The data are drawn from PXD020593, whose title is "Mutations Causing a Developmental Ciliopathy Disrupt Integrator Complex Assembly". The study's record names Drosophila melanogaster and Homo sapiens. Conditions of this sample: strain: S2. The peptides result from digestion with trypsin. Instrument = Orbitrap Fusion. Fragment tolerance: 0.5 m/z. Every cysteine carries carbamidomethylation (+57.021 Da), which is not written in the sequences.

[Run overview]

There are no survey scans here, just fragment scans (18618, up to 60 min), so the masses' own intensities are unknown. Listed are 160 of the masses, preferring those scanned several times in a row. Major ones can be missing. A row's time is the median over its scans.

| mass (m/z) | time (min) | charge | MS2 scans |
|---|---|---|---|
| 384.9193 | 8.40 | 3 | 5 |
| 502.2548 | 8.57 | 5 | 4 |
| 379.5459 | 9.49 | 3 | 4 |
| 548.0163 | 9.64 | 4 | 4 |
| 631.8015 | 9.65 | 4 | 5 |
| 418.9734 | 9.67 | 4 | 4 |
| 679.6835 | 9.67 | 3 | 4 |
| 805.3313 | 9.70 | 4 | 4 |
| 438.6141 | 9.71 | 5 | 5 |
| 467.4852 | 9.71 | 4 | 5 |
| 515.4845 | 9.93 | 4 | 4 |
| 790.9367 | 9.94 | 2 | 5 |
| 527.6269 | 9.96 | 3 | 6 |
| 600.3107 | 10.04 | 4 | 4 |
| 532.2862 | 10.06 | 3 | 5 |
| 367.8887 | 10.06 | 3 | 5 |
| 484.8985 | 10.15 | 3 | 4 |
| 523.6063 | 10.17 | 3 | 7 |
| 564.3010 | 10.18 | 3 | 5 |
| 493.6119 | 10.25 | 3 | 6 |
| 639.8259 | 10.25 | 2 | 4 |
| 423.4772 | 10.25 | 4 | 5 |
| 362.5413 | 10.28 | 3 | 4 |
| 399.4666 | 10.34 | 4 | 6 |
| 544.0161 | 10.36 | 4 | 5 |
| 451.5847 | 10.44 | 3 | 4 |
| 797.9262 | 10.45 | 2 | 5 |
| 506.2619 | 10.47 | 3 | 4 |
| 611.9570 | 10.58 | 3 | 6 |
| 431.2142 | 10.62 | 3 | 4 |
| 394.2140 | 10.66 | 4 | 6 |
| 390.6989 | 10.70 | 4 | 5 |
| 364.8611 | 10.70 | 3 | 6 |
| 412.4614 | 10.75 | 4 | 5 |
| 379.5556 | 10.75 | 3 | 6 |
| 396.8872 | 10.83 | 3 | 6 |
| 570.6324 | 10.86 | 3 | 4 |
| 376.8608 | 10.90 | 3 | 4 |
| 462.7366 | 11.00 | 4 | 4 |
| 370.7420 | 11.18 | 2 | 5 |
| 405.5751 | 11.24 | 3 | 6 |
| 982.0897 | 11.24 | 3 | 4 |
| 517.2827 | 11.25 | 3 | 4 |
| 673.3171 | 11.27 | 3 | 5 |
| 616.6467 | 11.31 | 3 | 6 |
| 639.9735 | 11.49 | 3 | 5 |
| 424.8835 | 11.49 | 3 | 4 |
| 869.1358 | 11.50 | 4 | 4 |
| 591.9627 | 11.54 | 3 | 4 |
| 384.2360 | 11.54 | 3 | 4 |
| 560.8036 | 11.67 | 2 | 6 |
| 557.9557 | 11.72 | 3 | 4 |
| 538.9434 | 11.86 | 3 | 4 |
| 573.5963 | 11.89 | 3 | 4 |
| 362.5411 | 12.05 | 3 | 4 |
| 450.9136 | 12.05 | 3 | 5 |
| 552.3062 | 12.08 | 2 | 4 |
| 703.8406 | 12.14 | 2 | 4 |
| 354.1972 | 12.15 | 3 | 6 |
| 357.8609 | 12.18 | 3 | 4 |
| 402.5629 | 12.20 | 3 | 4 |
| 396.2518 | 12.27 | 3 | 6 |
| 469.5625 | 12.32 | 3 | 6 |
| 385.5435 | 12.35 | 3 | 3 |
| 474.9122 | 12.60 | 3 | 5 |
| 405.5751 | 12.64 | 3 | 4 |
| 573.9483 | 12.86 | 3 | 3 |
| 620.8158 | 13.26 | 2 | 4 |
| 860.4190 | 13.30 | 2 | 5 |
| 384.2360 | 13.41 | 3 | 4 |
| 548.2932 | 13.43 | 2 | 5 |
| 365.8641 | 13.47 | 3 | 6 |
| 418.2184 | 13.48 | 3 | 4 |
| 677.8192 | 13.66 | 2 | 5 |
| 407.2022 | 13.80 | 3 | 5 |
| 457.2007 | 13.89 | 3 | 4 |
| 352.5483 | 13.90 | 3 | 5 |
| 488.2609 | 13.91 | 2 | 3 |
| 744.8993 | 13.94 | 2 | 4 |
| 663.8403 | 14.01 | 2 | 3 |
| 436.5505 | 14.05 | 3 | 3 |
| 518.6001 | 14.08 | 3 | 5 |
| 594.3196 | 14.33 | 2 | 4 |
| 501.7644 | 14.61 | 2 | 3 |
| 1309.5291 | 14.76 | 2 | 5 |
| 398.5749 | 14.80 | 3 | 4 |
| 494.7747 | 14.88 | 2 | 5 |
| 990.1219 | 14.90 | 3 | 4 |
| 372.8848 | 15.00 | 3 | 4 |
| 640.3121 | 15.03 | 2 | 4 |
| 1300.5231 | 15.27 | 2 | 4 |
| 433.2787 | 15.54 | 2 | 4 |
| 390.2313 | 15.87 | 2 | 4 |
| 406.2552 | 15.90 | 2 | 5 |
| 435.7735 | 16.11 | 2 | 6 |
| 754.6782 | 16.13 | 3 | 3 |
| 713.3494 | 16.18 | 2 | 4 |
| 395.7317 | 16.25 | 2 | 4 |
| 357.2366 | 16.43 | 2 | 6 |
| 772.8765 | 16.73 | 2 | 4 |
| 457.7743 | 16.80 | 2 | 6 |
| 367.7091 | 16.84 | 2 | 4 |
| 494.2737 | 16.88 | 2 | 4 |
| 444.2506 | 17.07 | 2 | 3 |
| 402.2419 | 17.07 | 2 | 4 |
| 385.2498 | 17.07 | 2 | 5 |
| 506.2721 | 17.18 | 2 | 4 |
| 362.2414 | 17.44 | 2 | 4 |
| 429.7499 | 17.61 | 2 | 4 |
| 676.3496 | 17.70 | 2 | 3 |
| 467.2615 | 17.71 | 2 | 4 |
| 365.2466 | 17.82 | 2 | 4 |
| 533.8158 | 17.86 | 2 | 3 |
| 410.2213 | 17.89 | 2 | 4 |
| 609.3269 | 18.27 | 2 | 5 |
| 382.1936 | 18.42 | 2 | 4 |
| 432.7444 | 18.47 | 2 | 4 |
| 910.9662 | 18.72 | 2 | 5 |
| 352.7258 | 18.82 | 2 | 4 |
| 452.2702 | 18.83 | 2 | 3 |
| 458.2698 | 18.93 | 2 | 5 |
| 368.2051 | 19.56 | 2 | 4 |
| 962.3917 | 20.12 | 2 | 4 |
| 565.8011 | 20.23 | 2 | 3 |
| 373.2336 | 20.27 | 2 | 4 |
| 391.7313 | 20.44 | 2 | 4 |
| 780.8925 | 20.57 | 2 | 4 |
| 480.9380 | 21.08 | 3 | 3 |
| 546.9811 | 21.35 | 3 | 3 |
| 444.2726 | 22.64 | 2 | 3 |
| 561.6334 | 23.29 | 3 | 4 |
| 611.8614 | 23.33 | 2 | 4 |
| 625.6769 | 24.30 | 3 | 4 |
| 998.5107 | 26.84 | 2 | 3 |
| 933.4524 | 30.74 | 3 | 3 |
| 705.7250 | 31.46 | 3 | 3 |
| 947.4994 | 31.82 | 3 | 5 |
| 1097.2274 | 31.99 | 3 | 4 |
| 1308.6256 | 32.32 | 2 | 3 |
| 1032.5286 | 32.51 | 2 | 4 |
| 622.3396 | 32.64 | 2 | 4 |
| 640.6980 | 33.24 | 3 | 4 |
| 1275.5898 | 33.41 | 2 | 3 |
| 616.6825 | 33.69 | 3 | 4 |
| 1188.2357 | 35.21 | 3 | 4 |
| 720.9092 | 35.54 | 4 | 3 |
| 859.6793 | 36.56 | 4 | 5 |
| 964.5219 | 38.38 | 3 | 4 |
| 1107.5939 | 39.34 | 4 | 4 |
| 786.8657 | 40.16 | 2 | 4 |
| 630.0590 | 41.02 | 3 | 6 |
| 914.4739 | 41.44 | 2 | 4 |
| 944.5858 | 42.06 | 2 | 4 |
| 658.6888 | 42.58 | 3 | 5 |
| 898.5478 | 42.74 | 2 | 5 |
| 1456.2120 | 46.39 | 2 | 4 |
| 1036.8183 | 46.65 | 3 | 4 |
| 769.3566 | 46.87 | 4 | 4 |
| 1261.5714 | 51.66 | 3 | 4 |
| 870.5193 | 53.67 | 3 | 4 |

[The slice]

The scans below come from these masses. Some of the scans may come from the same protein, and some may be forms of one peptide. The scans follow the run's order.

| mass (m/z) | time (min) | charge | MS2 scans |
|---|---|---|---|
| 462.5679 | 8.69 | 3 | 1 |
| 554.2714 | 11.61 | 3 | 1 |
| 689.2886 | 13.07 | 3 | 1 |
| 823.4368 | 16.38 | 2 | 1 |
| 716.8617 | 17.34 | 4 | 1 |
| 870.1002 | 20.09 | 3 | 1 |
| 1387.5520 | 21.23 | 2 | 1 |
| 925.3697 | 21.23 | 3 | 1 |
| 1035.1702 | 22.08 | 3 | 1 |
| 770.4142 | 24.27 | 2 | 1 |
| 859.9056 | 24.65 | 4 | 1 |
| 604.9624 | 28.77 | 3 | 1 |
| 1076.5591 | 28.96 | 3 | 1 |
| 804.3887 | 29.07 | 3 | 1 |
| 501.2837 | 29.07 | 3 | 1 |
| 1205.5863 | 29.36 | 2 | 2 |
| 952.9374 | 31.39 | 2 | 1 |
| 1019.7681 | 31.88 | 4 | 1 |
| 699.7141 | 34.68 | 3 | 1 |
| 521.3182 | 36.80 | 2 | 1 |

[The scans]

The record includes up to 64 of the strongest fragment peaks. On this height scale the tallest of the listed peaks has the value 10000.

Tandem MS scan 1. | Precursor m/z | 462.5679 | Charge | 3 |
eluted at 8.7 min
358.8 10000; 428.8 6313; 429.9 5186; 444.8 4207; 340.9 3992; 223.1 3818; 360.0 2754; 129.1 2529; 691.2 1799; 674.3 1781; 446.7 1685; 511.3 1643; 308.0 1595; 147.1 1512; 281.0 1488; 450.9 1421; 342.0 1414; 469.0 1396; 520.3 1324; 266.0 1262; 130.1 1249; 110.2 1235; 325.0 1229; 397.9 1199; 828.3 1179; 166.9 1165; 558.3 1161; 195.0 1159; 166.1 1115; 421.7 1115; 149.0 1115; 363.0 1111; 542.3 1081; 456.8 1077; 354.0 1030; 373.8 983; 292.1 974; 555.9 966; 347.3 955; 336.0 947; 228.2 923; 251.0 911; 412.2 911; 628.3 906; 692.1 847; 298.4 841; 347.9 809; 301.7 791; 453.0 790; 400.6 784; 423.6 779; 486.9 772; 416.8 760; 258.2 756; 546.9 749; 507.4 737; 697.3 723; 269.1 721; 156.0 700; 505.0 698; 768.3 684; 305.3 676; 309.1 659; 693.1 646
Fragment assignments: 147.1 [y1], 691.2 [y6], 828.3 [y7], 251.0 [b2], 308.0 [b3], 558.3 [b5], 412.2 [b7++], 520.3 [b9++], 555.9 [b10++], 258.2 [y2-H2O], 511.3 [b9-H2O++], 546.9 [b10-H2O++], 223.1 [a2 or b4++], 347.3 [y3 or b9+++], 456.8 [p-H2O+++], 692.1 [y6 M+1]
Proposed peptide: HLGHIHQSEAEK (0.99)

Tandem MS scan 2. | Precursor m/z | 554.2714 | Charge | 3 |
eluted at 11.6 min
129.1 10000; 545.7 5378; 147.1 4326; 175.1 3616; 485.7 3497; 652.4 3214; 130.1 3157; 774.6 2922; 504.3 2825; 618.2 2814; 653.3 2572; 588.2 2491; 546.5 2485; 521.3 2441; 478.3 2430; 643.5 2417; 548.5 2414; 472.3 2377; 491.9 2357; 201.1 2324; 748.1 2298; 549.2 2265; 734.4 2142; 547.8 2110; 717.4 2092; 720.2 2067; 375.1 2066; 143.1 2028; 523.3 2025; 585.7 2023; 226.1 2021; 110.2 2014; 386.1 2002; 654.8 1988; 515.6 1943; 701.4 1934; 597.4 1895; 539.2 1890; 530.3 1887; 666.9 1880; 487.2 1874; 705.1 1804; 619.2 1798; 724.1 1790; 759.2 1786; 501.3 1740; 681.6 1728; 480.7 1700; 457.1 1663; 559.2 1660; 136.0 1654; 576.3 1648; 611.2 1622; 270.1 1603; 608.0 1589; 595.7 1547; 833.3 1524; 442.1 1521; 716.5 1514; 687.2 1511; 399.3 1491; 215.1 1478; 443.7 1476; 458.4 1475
Fragment assignments: 175.1 [y1], 375.1 [y3], 504.3 [y4], 588.2 [y10++], 774.6 [y13++], 201.1 [a2], 548.5 [p-H2O+++]
Proposed peptide: LDKEGEKLEDEAER (0.99)

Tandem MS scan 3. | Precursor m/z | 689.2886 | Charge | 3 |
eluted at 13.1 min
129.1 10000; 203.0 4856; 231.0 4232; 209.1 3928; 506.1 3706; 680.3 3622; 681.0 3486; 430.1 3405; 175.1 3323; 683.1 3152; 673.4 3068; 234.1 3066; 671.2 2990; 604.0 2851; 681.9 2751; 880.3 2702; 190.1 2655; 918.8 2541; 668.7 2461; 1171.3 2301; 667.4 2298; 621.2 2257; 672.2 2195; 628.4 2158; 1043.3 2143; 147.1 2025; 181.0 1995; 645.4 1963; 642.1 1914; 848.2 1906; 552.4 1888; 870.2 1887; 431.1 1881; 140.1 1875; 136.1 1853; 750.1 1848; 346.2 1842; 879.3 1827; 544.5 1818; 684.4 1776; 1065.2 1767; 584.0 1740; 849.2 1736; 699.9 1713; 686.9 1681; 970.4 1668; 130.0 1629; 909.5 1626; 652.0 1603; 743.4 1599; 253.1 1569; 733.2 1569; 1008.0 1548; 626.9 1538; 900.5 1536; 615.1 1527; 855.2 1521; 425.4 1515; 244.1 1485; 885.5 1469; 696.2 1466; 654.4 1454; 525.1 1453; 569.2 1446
Fragment assignments: 175.1 [y1], 346.2 [y3], 506.1 [y4], 621.2 [y5], 750.1 [y6], 879.3 [y7], 1065.2 [y9], 584.0 [y10++], 918.8 [y16++], 231.0 [b2], 900.5 [b8], 733.2 [y6-NH3], 203.0 [a2]
Proposed peptide: TEGQFHVTTGEEEDCGNR (0.99)

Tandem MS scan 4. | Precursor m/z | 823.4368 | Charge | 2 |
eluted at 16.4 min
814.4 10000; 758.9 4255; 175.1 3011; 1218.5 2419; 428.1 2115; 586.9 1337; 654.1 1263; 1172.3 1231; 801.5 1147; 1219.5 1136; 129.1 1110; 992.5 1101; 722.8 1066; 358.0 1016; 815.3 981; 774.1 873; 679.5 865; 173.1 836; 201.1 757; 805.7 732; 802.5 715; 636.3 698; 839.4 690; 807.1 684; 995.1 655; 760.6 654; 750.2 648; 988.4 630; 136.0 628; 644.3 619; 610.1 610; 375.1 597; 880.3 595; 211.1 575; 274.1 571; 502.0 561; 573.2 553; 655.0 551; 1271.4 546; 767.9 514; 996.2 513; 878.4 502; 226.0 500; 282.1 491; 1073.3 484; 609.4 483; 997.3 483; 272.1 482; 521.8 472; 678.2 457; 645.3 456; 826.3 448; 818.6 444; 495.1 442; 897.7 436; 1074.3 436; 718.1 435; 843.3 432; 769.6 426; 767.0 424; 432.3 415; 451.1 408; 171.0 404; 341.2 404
Fragment assignments: 175.1 [y1], 274.1 [y2], 375.1 [y3], 573.2 [y5], 644.3 [y6], 878.4 [y8], 992.5 [y9], 1218.5 [y11], 758.9 [y14++], 201.1 [b2], 272.1 [b3], 428.1 [b4], 654.1 [b6], 839.4 [b8], 1073.3 [b10], 1172.3 [b11], 586.9 [b11++], 1271.4 [b12], 358.0 [y3-NH3], 636.3 [b6-H2O], 750.2 [b7-H2O], 173.1 [a2], 814.4 [p-H2O++], 136.0 [Y immonium], 655.0 [b6 M+1], 1219.5 [y11 M+1]
Proposed peptide: EAARPENAYAVVTVR (0.99)

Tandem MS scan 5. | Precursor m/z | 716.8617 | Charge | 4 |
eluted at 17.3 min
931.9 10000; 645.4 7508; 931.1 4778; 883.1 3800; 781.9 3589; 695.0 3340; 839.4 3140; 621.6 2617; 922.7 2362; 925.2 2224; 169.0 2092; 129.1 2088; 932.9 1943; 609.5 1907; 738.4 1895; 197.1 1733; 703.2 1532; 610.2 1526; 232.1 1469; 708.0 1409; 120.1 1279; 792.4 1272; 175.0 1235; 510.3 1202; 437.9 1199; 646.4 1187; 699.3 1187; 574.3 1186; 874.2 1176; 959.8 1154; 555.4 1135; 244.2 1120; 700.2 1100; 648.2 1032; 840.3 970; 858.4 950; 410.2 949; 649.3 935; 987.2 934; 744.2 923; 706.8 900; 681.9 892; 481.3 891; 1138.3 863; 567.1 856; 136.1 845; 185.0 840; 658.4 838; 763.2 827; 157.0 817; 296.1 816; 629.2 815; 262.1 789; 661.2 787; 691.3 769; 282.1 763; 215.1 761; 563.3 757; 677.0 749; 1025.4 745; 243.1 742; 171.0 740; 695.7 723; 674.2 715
Fragment assignments: 175.0 [y1], 262.1 [y2], 792.4 [y8], 574.3 [y11++], 645.4 [y13++], 695.0 [y14++], 738.4 [y15++], 781.9 [y16++], 839.4 [y17++], 883.1 [y18++], 931.9 [y19++], 621.6 [y19+++], 129.1 [b2++], 157.0 [y1-H2O], 629.2 [b5-NH3], 744.2 [b6-NH3], 510.3 [y10++ or y5-NH3], 120.1 [F immonium]
Proposed peptide: QKELFDNQPSDSSVAAQARPPAPAPSR (0.99)

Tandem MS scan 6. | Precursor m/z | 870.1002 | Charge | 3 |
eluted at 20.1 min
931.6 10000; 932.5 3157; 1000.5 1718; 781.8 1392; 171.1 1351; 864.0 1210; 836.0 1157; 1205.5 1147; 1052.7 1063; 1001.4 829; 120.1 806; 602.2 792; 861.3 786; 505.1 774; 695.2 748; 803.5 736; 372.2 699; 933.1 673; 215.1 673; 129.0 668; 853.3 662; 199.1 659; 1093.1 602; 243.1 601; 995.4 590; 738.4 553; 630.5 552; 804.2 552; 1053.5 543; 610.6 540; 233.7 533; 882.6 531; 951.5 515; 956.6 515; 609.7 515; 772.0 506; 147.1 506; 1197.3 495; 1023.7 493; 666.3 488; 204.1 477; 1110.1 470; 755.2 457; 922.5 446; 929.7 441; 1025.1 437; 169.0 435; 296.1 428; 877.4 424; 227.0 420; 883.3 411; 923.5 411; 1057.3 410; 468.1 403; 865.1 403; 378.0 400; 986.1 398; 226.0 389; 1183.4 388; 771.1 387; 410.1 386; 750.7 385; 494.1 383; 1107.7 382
Compared with scan 5, this peptide measures about 256.14 Da lighter. Shared peaks include that scan's y15++, y16++ and y19++.
Fragment assignments: 609.7 [y12++], 738.4 [y15++], 781.8 [y16++], 931.6 [y19++], 1052.7 [y21++], 1110.1 [y22++], 243.1 [b2], 505.1 [b4], 372.2 [b3-H2O], 215.1 [a2], 864.0 [p-H2O+++], 120.1 [F immonium]
Proposed peptide: ELFDNQPSDSSVAAQARPPAPAPSR (0.90)

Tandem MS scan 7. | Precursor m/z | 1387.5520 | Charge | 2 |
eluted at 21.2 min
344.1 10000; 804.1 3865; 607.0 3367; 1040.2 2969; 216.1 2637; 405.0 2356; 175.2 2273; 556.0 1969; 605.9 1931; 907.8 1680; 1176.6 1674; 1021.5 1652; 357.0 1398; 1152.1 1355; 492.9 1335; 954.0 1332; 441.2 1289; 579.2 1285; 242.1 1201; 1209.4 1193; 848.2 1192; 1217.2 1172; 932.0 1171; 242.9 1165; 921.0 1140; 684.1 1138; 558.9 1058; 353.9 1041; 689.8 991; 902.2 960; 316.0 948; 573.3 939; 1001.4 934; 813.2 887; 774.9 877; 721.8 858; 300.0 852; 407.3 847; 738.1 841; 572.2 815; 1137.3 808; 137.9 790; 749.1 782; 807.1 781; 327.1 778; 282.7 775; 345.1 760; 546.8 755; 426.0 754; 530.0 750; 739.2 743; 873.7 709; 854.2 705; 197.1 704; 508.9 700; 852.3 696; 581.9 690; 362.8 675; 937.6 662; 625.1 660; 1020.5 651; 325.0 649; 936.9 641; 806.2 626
Fragment assignments: 175.2 [y1], 405.0 [y3], 605.9 [y5], 806.2 [y7], 813.2 [y15++], 216.1 [b2], 344.1 [b3], 572.2 [b5], 327.1 [b3-NH3], 316.0 [a3], 804.1 [b7-H2O or y15-H2O++]
Proposed peptide: SQQLDSYDPDMAGTNDDDSISNDDR (0.90)

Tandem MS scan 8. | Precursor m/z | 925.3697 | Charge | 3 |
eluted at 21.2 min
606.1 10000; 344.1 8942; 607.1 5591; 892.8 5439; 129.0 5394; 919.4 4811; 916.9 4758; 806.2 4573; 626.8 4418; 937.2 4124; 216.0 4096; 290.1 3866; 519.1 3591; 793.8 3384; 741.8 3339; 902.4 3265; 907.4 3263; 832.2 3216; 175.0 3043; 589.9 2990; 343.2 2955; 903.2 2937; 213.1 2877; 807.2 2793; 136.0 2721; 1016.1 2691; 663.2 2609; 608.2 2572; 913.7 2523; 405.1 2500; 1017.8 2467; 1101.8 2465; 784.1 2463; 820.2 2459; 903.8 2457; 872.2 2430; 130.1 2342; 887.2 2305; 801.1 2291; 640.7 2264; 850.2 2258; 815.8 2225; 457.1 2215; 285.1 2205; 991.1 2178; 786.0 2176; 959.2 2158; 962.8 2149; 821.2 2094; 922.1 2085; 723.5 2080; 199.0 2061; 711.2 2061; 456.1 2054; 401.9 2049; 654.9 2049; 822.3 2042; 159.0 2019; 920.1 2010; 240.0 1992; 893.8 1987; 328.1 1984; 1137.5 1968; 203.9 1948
The same neutral mass as scan 7, at another charge and at about the same time. Recurring here: that scan's b2, b3, y1, y3, y5 and y7.
Fragment assignments: 175.0 [y1], 290.1 [y2], 405.1 [y3], 519.1 [y4], 606.1 [y5], 806.2 [y7], 1101.8 [y20++], 216.0 [b2], 344.1 [b3], 457.1 [b4], 937.2 [b8], 199.0 [b2-NH3], 136.0 [Y immonium], 807.2 [y7 M+1]
Proposed peptide: SQQLDSYDPDMAGTNDDDSISNDDR (0.99)

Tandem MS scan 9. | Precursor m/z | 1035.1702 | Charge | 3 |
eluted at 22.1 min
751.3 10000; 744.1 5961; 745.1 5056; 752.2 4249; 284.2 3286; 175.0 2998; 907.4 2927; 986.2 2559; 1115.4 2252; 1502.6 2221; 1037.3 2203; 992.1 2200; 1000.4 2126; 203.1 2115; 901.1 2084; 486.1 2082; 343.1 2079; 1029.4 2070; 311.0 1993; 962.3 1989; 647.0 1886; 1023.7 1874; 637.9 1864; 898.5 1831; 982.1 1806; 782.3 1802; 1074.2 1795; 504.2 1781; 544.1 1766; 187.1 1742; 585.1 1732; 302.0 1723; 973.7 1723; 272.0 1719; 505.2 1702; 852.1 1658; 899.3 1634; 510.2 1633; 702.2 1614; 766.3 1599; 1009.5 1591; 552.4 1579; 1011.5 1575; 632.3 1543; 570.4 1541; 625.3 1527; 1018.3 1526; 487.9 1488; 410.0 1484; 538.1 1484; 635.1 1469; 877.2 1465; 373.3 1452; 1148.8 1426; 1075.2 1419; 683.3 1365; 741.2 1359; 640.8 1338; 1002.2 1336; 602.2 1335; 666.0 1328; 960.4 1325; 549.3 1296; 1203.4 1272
Fragment assignments: 510.2 [y4], 647.0 [y5], 744.1 [y6], 1074.2 [y10], 1203.4 [y11], 751.3 [y14++], 901.1 [y17++], 203.1 [b2], 504.2 [b5], 907.4 [b18++], 272.0 [b3-H2O], 585.1 [b6-H2O], 1075.2 [y10 M+1]
Proposed peptide: MASVDVGSNNQVTVTVPNSESSGVPHTVYK (0.90)

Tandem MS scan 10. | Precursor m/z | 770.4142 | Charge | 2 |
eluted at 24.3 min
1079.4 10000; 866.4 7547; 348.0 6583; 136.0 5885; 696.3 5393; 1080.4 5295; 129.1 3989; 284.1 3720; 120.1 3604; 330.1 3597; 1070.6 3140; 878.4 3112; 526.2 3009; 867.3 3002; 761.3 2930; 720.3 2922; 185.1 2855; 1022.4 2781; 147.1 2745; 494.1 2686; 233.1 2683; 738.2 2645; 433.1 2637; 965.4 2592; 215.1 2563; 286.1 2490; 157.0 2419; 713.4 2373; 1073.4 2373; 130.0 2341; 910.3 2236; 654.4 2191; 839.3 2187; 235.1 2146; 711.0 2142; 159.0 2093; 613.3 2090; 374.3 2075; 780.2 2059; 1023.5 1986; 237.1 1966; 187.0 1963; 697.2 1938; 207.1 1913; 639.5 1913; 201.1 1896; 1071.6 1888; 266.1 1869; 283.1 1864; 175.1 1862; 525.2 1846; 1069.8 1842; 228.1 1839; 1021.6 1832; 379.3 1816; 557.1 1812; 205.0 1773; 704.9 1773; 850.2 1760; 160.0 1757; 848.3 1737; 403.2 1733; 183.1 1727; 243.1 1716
Fragment assignments: 147.1 [y1], 284.1 [y2], 526.2 [y4], 696.3 [y6], 866.4 [y8], 965.4 [y9], 1022.4 [y10], 1079.4 [y11], 654.4 [y13++], 704.9 [y14++], 233.1 [b2], 348.0 [b3], 129.1 [y1-H2O], 266.1 [y2-H2O], 330.1 [b3-H2O], 557.1 [b6-H2O], 205.0 [a2], 433.1 [a4], 761.3 [p-H2O++], 697.2 [y6 M+1], 867.3 [y8 M+1], 1023.5 [y10 M+1], 1080.4 [y11 M+1]
Proposed peptide: MTDLGGVGLGLELHK (0.99)

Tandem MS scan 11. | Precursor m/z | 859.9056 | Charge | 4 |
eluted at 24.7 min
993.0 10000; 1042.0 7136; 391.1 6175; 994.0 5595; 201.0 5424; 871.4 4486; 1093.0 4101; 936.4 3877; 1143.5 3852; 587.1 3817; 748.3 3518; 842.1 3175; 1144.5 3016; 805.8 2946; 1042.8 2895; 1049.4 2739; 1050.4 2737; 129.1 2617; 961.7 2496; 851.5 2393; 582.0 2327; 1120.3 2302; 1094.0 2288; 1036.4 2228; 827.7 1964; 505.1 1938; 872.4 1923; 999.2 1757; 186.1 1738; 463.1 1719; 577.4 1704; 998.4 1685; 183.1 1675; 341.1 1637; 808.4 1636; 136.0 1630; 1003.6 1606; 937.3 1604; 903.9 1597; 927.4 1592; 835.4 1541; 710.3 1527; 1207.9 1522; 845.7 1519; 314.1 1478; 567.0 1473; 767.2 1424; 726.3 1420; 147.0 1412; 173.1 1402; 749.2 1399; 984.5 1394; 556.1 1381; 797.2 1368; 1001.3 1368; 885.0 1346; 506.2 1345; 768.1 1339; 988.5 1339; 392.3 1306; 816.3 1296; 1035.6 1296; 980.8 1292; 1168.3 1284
Fragment assignments: 871.4 [y15++], 936.4 [y16++], 993.0 [y17++], 1049.4 [y18++], 1093.0 [y19++], 1207.9 [y22++], 961.7 [y26+++], 1042.0 [y29+++], 201.0 [b2], 314.1 [b3], 183.1 [b2-H2O], 173.1 [a2], 748.3 [y7-H2O or y13++]
Proposed peptide: EALPSGPQDQGATSINEMDTELDRDAQAIHAR (0.90)

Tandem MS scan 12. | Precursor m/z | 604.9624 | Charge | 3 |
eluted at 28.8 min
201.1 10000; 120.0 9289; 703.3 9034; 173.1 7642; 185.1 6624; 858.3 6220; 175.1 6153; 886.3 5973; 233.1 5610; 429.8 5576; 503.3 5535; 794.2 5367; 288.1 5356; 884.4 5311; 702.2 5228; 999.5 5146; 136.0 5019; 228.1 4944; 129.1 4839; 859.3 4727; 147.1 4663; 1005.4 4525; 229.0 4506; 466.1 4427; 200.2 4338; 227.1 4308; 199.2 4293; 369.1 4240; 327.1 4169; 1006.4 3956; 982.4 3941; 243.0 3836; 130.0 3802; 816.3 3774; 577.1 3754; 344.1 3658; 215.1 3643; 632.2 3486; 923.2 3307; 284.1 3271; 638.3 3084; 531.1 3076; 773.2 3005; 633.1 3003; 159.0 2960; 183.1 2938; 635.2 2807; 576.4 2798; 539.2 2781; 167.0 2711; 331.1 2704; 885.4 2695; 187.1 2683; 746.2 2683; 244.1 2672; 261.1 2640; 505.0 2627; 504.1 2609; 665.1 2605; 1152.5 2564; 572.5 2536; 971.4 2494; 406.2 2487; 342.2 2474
Fragment assignments: 175.1 [y1], 466.1 [y3], 702.2 [y5], 858.3 [y7], 429.8 [y7++], 1005.4 [y8], 503.3 [y8++], 1152.5 [y9], 577.1 [y9++], 261.1 [b2], 331.1 [b6++], 120.0 [F immonium], 136.0 [Y immonium]
Proposed peptide: EMTADIFFGVVHYQR (0.99)

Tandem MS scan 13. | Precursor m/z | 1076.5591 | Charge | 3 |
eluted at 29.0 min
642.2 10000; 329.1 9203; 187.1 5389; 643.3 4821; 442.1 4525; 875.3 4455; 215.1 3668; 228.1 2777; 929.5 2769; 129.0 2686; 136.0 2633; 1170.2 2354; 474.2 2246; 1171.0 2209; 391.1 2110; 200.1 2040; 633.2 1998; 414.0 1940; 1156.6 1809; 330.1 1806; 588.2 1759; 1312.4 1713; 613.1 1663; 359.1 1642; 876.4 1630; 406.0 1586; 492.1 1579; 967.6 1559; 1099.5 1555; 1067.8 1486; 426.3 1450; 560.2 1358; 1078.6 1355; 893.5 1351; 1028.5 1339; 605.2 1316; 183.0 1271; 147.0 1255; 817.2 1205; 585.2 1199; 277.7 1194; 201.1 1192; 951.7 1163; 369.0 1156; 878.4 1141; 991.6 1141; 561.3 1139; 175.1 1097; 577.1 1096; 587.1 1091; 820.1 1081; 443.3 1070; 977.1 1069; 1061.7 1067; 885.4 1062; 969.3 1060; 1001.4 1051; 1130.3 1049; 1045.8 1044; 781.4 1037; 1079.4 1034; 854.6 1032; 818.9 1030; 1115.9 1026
Fragment assignments: 175.1 [y1], 359.1 [y3], 642.2 [y6], 885.4 [y8], 967.6 [y17++], 1099.5 [y19++], 1156.6 [y20++], 1312.4 [y23++], 875.3 [y23+++], 215.1 [b2], 329.1 [b3], 442.1 [b4], 605.2 [b5], 187.1 [a2], 929.5 [b16++ or y24+++], 136.0 [Y immonium], 443.3 [b4 M+1], 643.3 [y6 M+1]
Proposed peptide: TINLYPLTNYTFGTKEPLFEKDPSVPSR (0.99)

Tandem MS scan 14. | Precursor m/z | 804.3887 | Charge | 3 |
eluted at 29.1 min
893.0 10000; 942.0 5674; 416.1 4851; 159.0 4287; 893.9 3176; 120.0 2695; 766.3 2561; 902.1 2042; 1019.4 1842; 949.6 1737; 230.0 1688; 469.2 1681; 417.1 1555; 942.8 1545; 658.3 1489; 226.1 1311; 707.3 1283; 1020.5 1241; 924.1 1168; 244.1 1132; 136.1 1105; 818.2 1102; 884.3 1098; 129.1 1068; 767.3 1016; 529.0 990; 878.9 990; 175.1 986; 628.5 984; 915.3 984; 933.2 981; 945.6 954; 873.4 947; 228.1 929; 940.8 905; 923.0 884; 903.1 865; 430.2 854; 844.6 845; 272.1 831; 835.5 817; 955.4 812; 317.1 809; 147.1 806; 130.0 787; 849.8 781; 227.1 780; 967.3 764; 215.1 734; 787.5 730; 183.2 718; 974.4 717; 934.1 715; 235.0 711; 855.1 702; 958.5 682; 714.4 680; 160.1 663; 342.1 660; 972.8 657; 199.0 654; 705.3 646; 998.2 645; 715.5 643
Fragment assignments: 147.1 [y1], 317.1 [y3], 159.0 [y3++], 430.2 [y4], 658.3 [y6], 787.5 [y14++], 873.4 [y16++], 924.1 [y17++], 244.1 [b2], 129.1 [y1-H2O], 958.5 [y18-H2O++], 226.1 [b2-H2O], 120.0 [F immonium]
Proposed peptide: ENFSSTGN(+0.98)FGFGIQEHIDLGIK (0.70) or ENFSSTGNFGFGIQ(+0.98)EHIDLGIK (0.25)
Too few site-determining ions to place the modification firmly.

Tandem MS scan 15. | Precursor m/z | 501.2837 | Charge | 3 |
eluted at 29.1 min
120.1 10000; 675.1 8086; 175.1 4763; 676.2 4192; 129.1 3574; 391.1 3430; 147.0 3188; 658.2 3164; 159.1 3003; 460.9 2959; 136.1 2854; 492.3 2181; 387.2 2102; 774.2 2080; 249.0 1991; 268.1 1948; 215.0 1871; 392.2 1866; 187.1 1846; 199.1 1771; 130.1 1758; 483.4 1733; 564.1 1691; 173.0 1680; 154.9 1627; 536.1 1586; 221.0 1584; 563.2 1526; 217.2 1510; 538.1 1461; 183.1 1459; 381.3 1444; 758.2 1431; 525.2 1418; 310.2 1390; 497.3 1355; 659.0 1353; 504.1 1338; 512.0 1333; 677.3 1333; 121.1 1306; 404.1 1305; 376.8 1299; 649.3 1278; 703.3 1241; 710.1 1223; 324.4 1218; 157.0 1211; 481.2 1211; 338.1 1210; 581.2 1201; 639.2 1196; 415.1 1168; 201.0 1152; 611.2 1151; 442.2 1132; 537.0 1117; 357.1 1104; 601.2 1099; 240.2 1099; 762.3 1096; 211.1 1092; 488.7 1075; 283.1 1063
Fragment assignments: 175.1 [y1], 391.1 [y3], 504.1 [y4], 675.1 [y6], 154.9 [b2], 268.1 [b3], 157.0 [y1-H2O], 601.2 [y5-NH3], 658.2 [y6-NH3], 563.2 [b6-H2O], 120.1 [F immonium], 659.0 [y6-NH3 M+1], 676.2 [y6 M+1]
Proposed peptide: GPIITVFVGNISER (0.99)

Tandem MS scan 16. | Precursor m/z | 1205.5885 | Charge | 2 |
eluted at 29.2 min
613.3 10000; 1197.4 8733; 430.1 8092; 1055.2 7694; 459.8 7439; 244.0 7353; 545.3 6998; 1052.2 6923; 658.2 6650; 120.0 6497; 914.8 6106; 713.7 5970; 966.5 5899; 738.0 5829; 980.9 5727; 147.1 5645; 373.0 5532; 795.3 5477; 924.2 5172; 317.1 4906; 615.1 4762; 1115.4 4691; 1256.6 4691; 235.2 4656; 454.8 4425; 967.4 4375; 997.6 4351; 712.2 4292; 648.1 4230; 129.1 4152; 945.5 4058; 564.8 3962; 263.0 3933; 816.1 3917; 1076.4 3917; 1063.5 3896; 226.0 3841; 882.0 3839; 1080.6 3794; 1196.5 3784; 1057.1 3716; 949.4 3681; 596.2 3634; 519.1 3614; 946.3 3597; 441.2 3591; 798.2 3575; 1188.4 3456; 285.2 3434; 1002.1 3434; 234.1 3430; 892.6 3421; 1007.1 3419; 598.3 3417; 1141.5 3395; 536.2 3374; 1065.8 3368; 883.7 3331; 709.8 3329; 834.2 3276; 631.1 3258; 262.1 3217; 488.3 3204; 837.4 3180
Fragment assignments: 147.1 [y1], 317.1 [y3], 430.1 [y4], 545.3 [y5], 658.2 [y6], 795.3 [y7], 924.2 [y8], 1052.2 [y9], 713.7 [y13++], 244.0 [b2], 1188.4 [b11], 373.0 [b3-H2O], 648.1 [b6-H2O], 1196.5 [p-H2O++], 120.0 [F immonium]
Proposed peptide: ENFSSTGNFGFGIQEHIDLGIK (0.99)

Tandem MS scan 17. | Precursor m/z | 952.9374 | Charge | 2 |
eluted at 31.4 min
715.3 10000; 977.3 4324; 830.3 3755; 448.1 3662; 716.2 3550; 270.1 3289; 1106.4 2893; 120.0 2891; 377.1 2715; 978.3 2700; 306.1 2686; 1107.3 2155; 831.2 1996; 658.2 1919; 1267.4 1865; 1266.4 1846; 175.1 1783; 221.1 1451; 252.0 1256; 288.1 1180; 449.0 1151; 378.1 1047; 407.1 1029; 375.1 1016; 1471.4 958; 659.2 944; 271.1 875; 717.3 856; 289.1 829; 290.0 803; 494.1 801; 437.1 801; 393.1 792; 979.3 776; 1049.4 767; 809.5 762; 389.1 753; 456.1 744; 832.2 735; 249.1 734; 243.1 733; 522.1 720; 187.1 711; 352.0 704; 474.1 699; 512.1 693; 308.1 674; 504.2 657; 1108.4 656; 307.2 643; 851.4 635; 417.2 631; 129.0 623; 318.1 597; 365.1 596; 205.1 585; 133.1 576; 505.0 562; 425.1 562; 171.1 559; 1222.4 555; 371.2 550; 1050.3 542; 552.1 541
Fragment assignments: 175.1 [y1], 306.1 [y2], 377.1 [y3], 448.1 [y4], 658.2 [y6], 715.3 [y7], 830.3 [y8], 977.3 [y9], 1106.4 [y10], 1266.4 [y11], 187.1 [b2], 288.1 [b3], 270.1 [b3-H2O], 417.2 [b4-H2O], 474.1 [b5-H2O], 407.1 [a4], 120.0 [F immonium], 449.0 [y4 M+1], 659.2 [y6 M+1], 716.2 [y7 M+1], 831.2 [y8 M+1], 978.3 [y9 M+1], 1107.3 [y10 M+1]
Proposed peptide: VSTFGFCEFDGPIAAMR (0.99)

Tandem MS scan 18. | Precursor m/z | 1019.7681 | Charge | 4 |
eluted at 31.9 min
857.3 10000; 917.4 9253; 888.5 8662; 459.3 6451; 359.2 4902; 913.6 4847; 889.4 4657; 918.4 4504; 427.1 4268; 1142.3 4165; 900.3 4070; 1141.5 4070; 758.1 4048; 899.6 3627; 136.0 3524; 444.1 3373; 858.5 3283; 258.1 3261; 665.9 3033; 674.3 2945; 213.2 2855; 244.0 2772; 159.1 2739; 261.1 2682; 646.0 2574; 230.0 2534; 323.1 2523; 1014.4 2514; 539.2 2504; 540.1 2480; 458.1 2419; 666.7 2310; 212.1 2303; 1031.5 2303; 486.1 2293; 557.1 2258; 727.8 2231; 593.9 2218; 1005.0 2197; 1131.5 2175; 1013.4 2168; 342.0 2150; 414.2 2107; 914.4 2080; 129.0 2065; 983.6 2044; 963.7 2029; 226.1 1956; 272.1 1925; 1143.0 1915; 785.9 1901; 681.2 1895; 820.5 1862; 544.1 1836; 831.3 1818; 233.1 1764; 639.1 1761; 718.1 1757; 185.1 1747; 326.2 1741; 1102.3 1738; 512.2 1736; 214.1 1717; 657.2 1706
Fragment assignments: 244.0 [y2], 820.5 [y7], 917.4 [y8], 459.3 [y8++], 646.0 [y11++], 888.5 [y15++], 258.1 [b2], 444.1 [b3], 557.1 [b4], 900.3 [b7], 129.0 [y1-H2O], 226.1 [y2-H2O], 427.1 [b3-NH3], 539.2 [b4-H2O], 230.0 [a2], 136.0 [Y immonium], 159.1 [W immonium], 918.4 [y8 M+1]
Proposed peptide: QEWIVEDTIGNWWRPNFEPPQYPYIPPHITKPK (0.90)

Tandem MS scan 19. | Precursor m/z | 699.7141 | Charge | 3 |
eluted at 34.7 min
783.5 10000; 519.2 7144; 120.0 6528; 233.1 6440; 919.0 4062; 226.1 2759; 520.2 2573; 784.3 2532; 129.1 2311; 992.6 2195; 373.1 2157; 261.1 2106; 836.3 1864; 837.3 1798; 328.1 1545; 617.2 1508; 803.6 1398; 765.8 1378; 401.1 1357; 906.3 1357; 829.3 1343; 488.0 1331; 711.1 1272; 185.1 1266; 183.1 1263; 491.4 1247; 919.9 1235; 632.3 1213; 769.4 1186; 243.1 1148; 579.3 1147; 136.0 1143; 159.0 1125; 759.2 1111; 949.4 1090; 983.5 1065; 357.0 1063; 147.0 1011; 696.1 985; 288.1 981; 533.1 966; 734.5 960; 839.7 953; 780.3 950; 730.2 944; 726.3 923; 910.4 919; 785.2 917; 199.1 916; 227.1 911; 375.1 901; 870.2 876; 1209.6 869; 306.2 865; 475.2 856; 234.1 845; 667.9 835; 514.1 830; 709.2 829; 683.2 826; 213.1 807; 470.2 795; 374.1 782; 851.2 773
Fragment assignments: 147.0 [y1], 519.2 [y4], 632.3 [y5], 836.3 [y7], 949.4 [y8], 475.2 [y8++], 1209.6 [y10], 783.5 [y13++], 919.0 [y16++], 992.6 [y17++], 261.1 [b2], 243.1 [b2-H2O], 401.1 [b4-H2O], 514.1 [b5-H2O], 233.1 [a2], 120.0 [F immonium], 520.2 [y4 M+1]
Proposed peptide: IFGTLPQMMEIGFIPFKK (0.99)

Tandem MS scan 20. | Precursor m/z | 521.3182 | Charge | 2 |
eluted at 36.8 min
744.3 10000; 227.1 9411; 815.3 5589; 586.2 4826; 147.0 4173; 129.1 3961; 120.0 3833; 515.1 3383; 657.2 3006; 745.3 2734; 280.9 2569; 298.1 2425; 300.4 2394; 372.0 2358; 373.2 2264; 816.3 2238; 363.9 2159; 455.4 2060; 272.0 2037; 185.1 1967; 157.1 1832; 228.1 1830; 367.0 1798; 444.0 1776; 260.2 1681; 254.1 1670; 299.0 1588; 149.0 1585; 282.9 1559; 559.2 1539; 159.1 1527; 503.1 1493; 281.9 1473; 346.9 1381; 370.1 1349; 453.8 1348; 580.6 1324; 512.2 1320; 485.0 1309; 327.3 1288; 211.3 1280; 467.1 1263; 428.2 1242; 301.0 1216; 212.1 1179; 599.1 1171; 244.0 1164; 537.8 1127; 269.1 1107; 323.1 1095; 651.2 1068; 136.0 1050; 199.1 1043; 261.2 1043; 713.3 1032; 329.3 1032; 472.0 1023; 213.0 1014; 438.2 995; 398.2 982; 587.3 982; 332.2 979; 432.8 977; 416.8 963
Fragment assignments: 147.0 [y1], 260.2 [y2], 373.2 [y3], 444.0 [y4], 515.1 [y5], 586.2 [y6], 657.2 [y7], 744.3 [y8], 815.3 [y9], 227.1 [b2], 298.1 [b3], 129.1 [y1-H2O], 367.0 [b4-H2O], 651.2 [b8-H2O], 199.1 [a2], 512.2 [p-H2O++], 587.3 [y6 M+1], 745.3 [y8 M+1], 816.3 [y9 M+1]
Proposed peptide: (+42.01)-ALASAAAALLK (0.99)

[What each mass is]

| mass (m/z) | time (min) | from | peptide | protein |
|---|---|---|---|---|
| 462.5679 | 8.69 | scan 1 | HLGHIHQSEAEK | Polr1B |
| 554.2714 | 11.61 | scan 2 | LDKEGEKLEDEAER | IP09724p (Q9W019) |
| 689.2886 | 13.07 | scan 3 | TEGQFHVTTGEEEDCGNR | scra |
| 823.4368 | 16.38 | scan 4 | EAARPENAYAVVTVR | IP09724p (Q9W019) |
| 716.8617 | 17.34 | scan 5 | QKELFDNQPSDSSVAAQARPPAPAPSR | scra |
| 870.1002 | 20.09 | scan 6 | ELFDNQPSDSSVAAQARPPAPAPSR | scra |
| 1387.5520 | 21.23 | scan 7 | SQQLDSYDPDMAGTNDDDSISNDDR | BcDNA.LD23634 (Q9V3Y5) |
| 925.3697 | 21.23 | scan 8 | SQQLDSYDPDMAGTNDDDSISNDDR | BcDNA.LD23634 (Q9V3Y5) |
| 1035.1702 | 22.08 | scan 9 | MASVDVGSNNQVTVTVPNSESSGVPHTVYK | Eaf |
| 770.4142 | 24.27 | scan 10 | MTDLGGVGLGLELHK | Hakai |
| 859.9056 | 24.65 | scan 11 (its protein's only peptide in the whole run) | EALPSGPQDQGATSINEMDTELDRDAQAIHAR | CG4973 protein (A0ANM9) (rests on one peptide) |
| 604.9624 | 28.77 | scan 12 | EMTADIFFGVVHYQR | Polr1B |
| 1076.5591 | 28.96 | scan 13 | TINLYPLTNYTFGTKEPLFEKDPSVPSR | Cpsf5 |
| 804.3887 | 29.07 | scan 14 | ENFSSTGN(+0.98)FGFGIQEHIDLGIK (site uncertain) | RpL11 |
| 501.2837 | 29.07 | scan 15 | GPIITVFVGNISER | BcDNA.LD23634 (Q9V3Y5) |
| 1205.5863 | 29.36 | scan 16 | ENFSSTGNFGFGIQEHIDLGIK | RpL11 |
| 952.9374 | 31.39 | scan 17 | VSTFGFCEFDGPIAAMR | BcDNA.LD23634 (Q9V3Y5) |
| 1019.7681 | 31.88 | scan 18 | QEWIVEDTIGNWWRPNFEPPQYPYIPPHITKPK | Cpsf5 |
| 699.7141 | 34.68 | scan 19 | IFGTLPQMMEIGFIPFKK | Polr1B |
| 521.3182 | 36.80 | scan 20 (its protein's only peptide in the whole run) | (+42.01)-ALASAAAALLK | SD21944p (Q8MSQ2) (rests on one peptide) |

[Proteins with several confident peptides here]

- Scans 1, 12 and 19: 3 peptides of DNA-directed RNA polymerase I subunit RPA2 (Polr1B, P20028). These scans cover residues 563-574, 584-601 and 978-992 of its 1129 residues.
- Scans 2 and 4: 2 peptides of IP09724p (Dmel\CG15877, Q9W019). These scans cover residues 136-150 and 244-257 of its 277 residues.
- Scans 3, 5 and 6: 3 peptides of Anillin (scra, Q9V4P1). These scans cover residues 177-194 and 489-515 of its 1239 residues.
- Scans 7, 8, 15 and 17: 3 peptides of BcDNA.LD23634 (BcDNA.LD23634, Q9V3Y5). These scans cover residues 58-71, 93-109 and 615-639 of its 998 residues.
- Scans 13 and 18: 2 peptides of Cleavage and polyadenylation specificity factor subunit 5 (Cpsf5, Q0E8G6). These scans cover residues 46-73 and 147-179 of its 237 residues.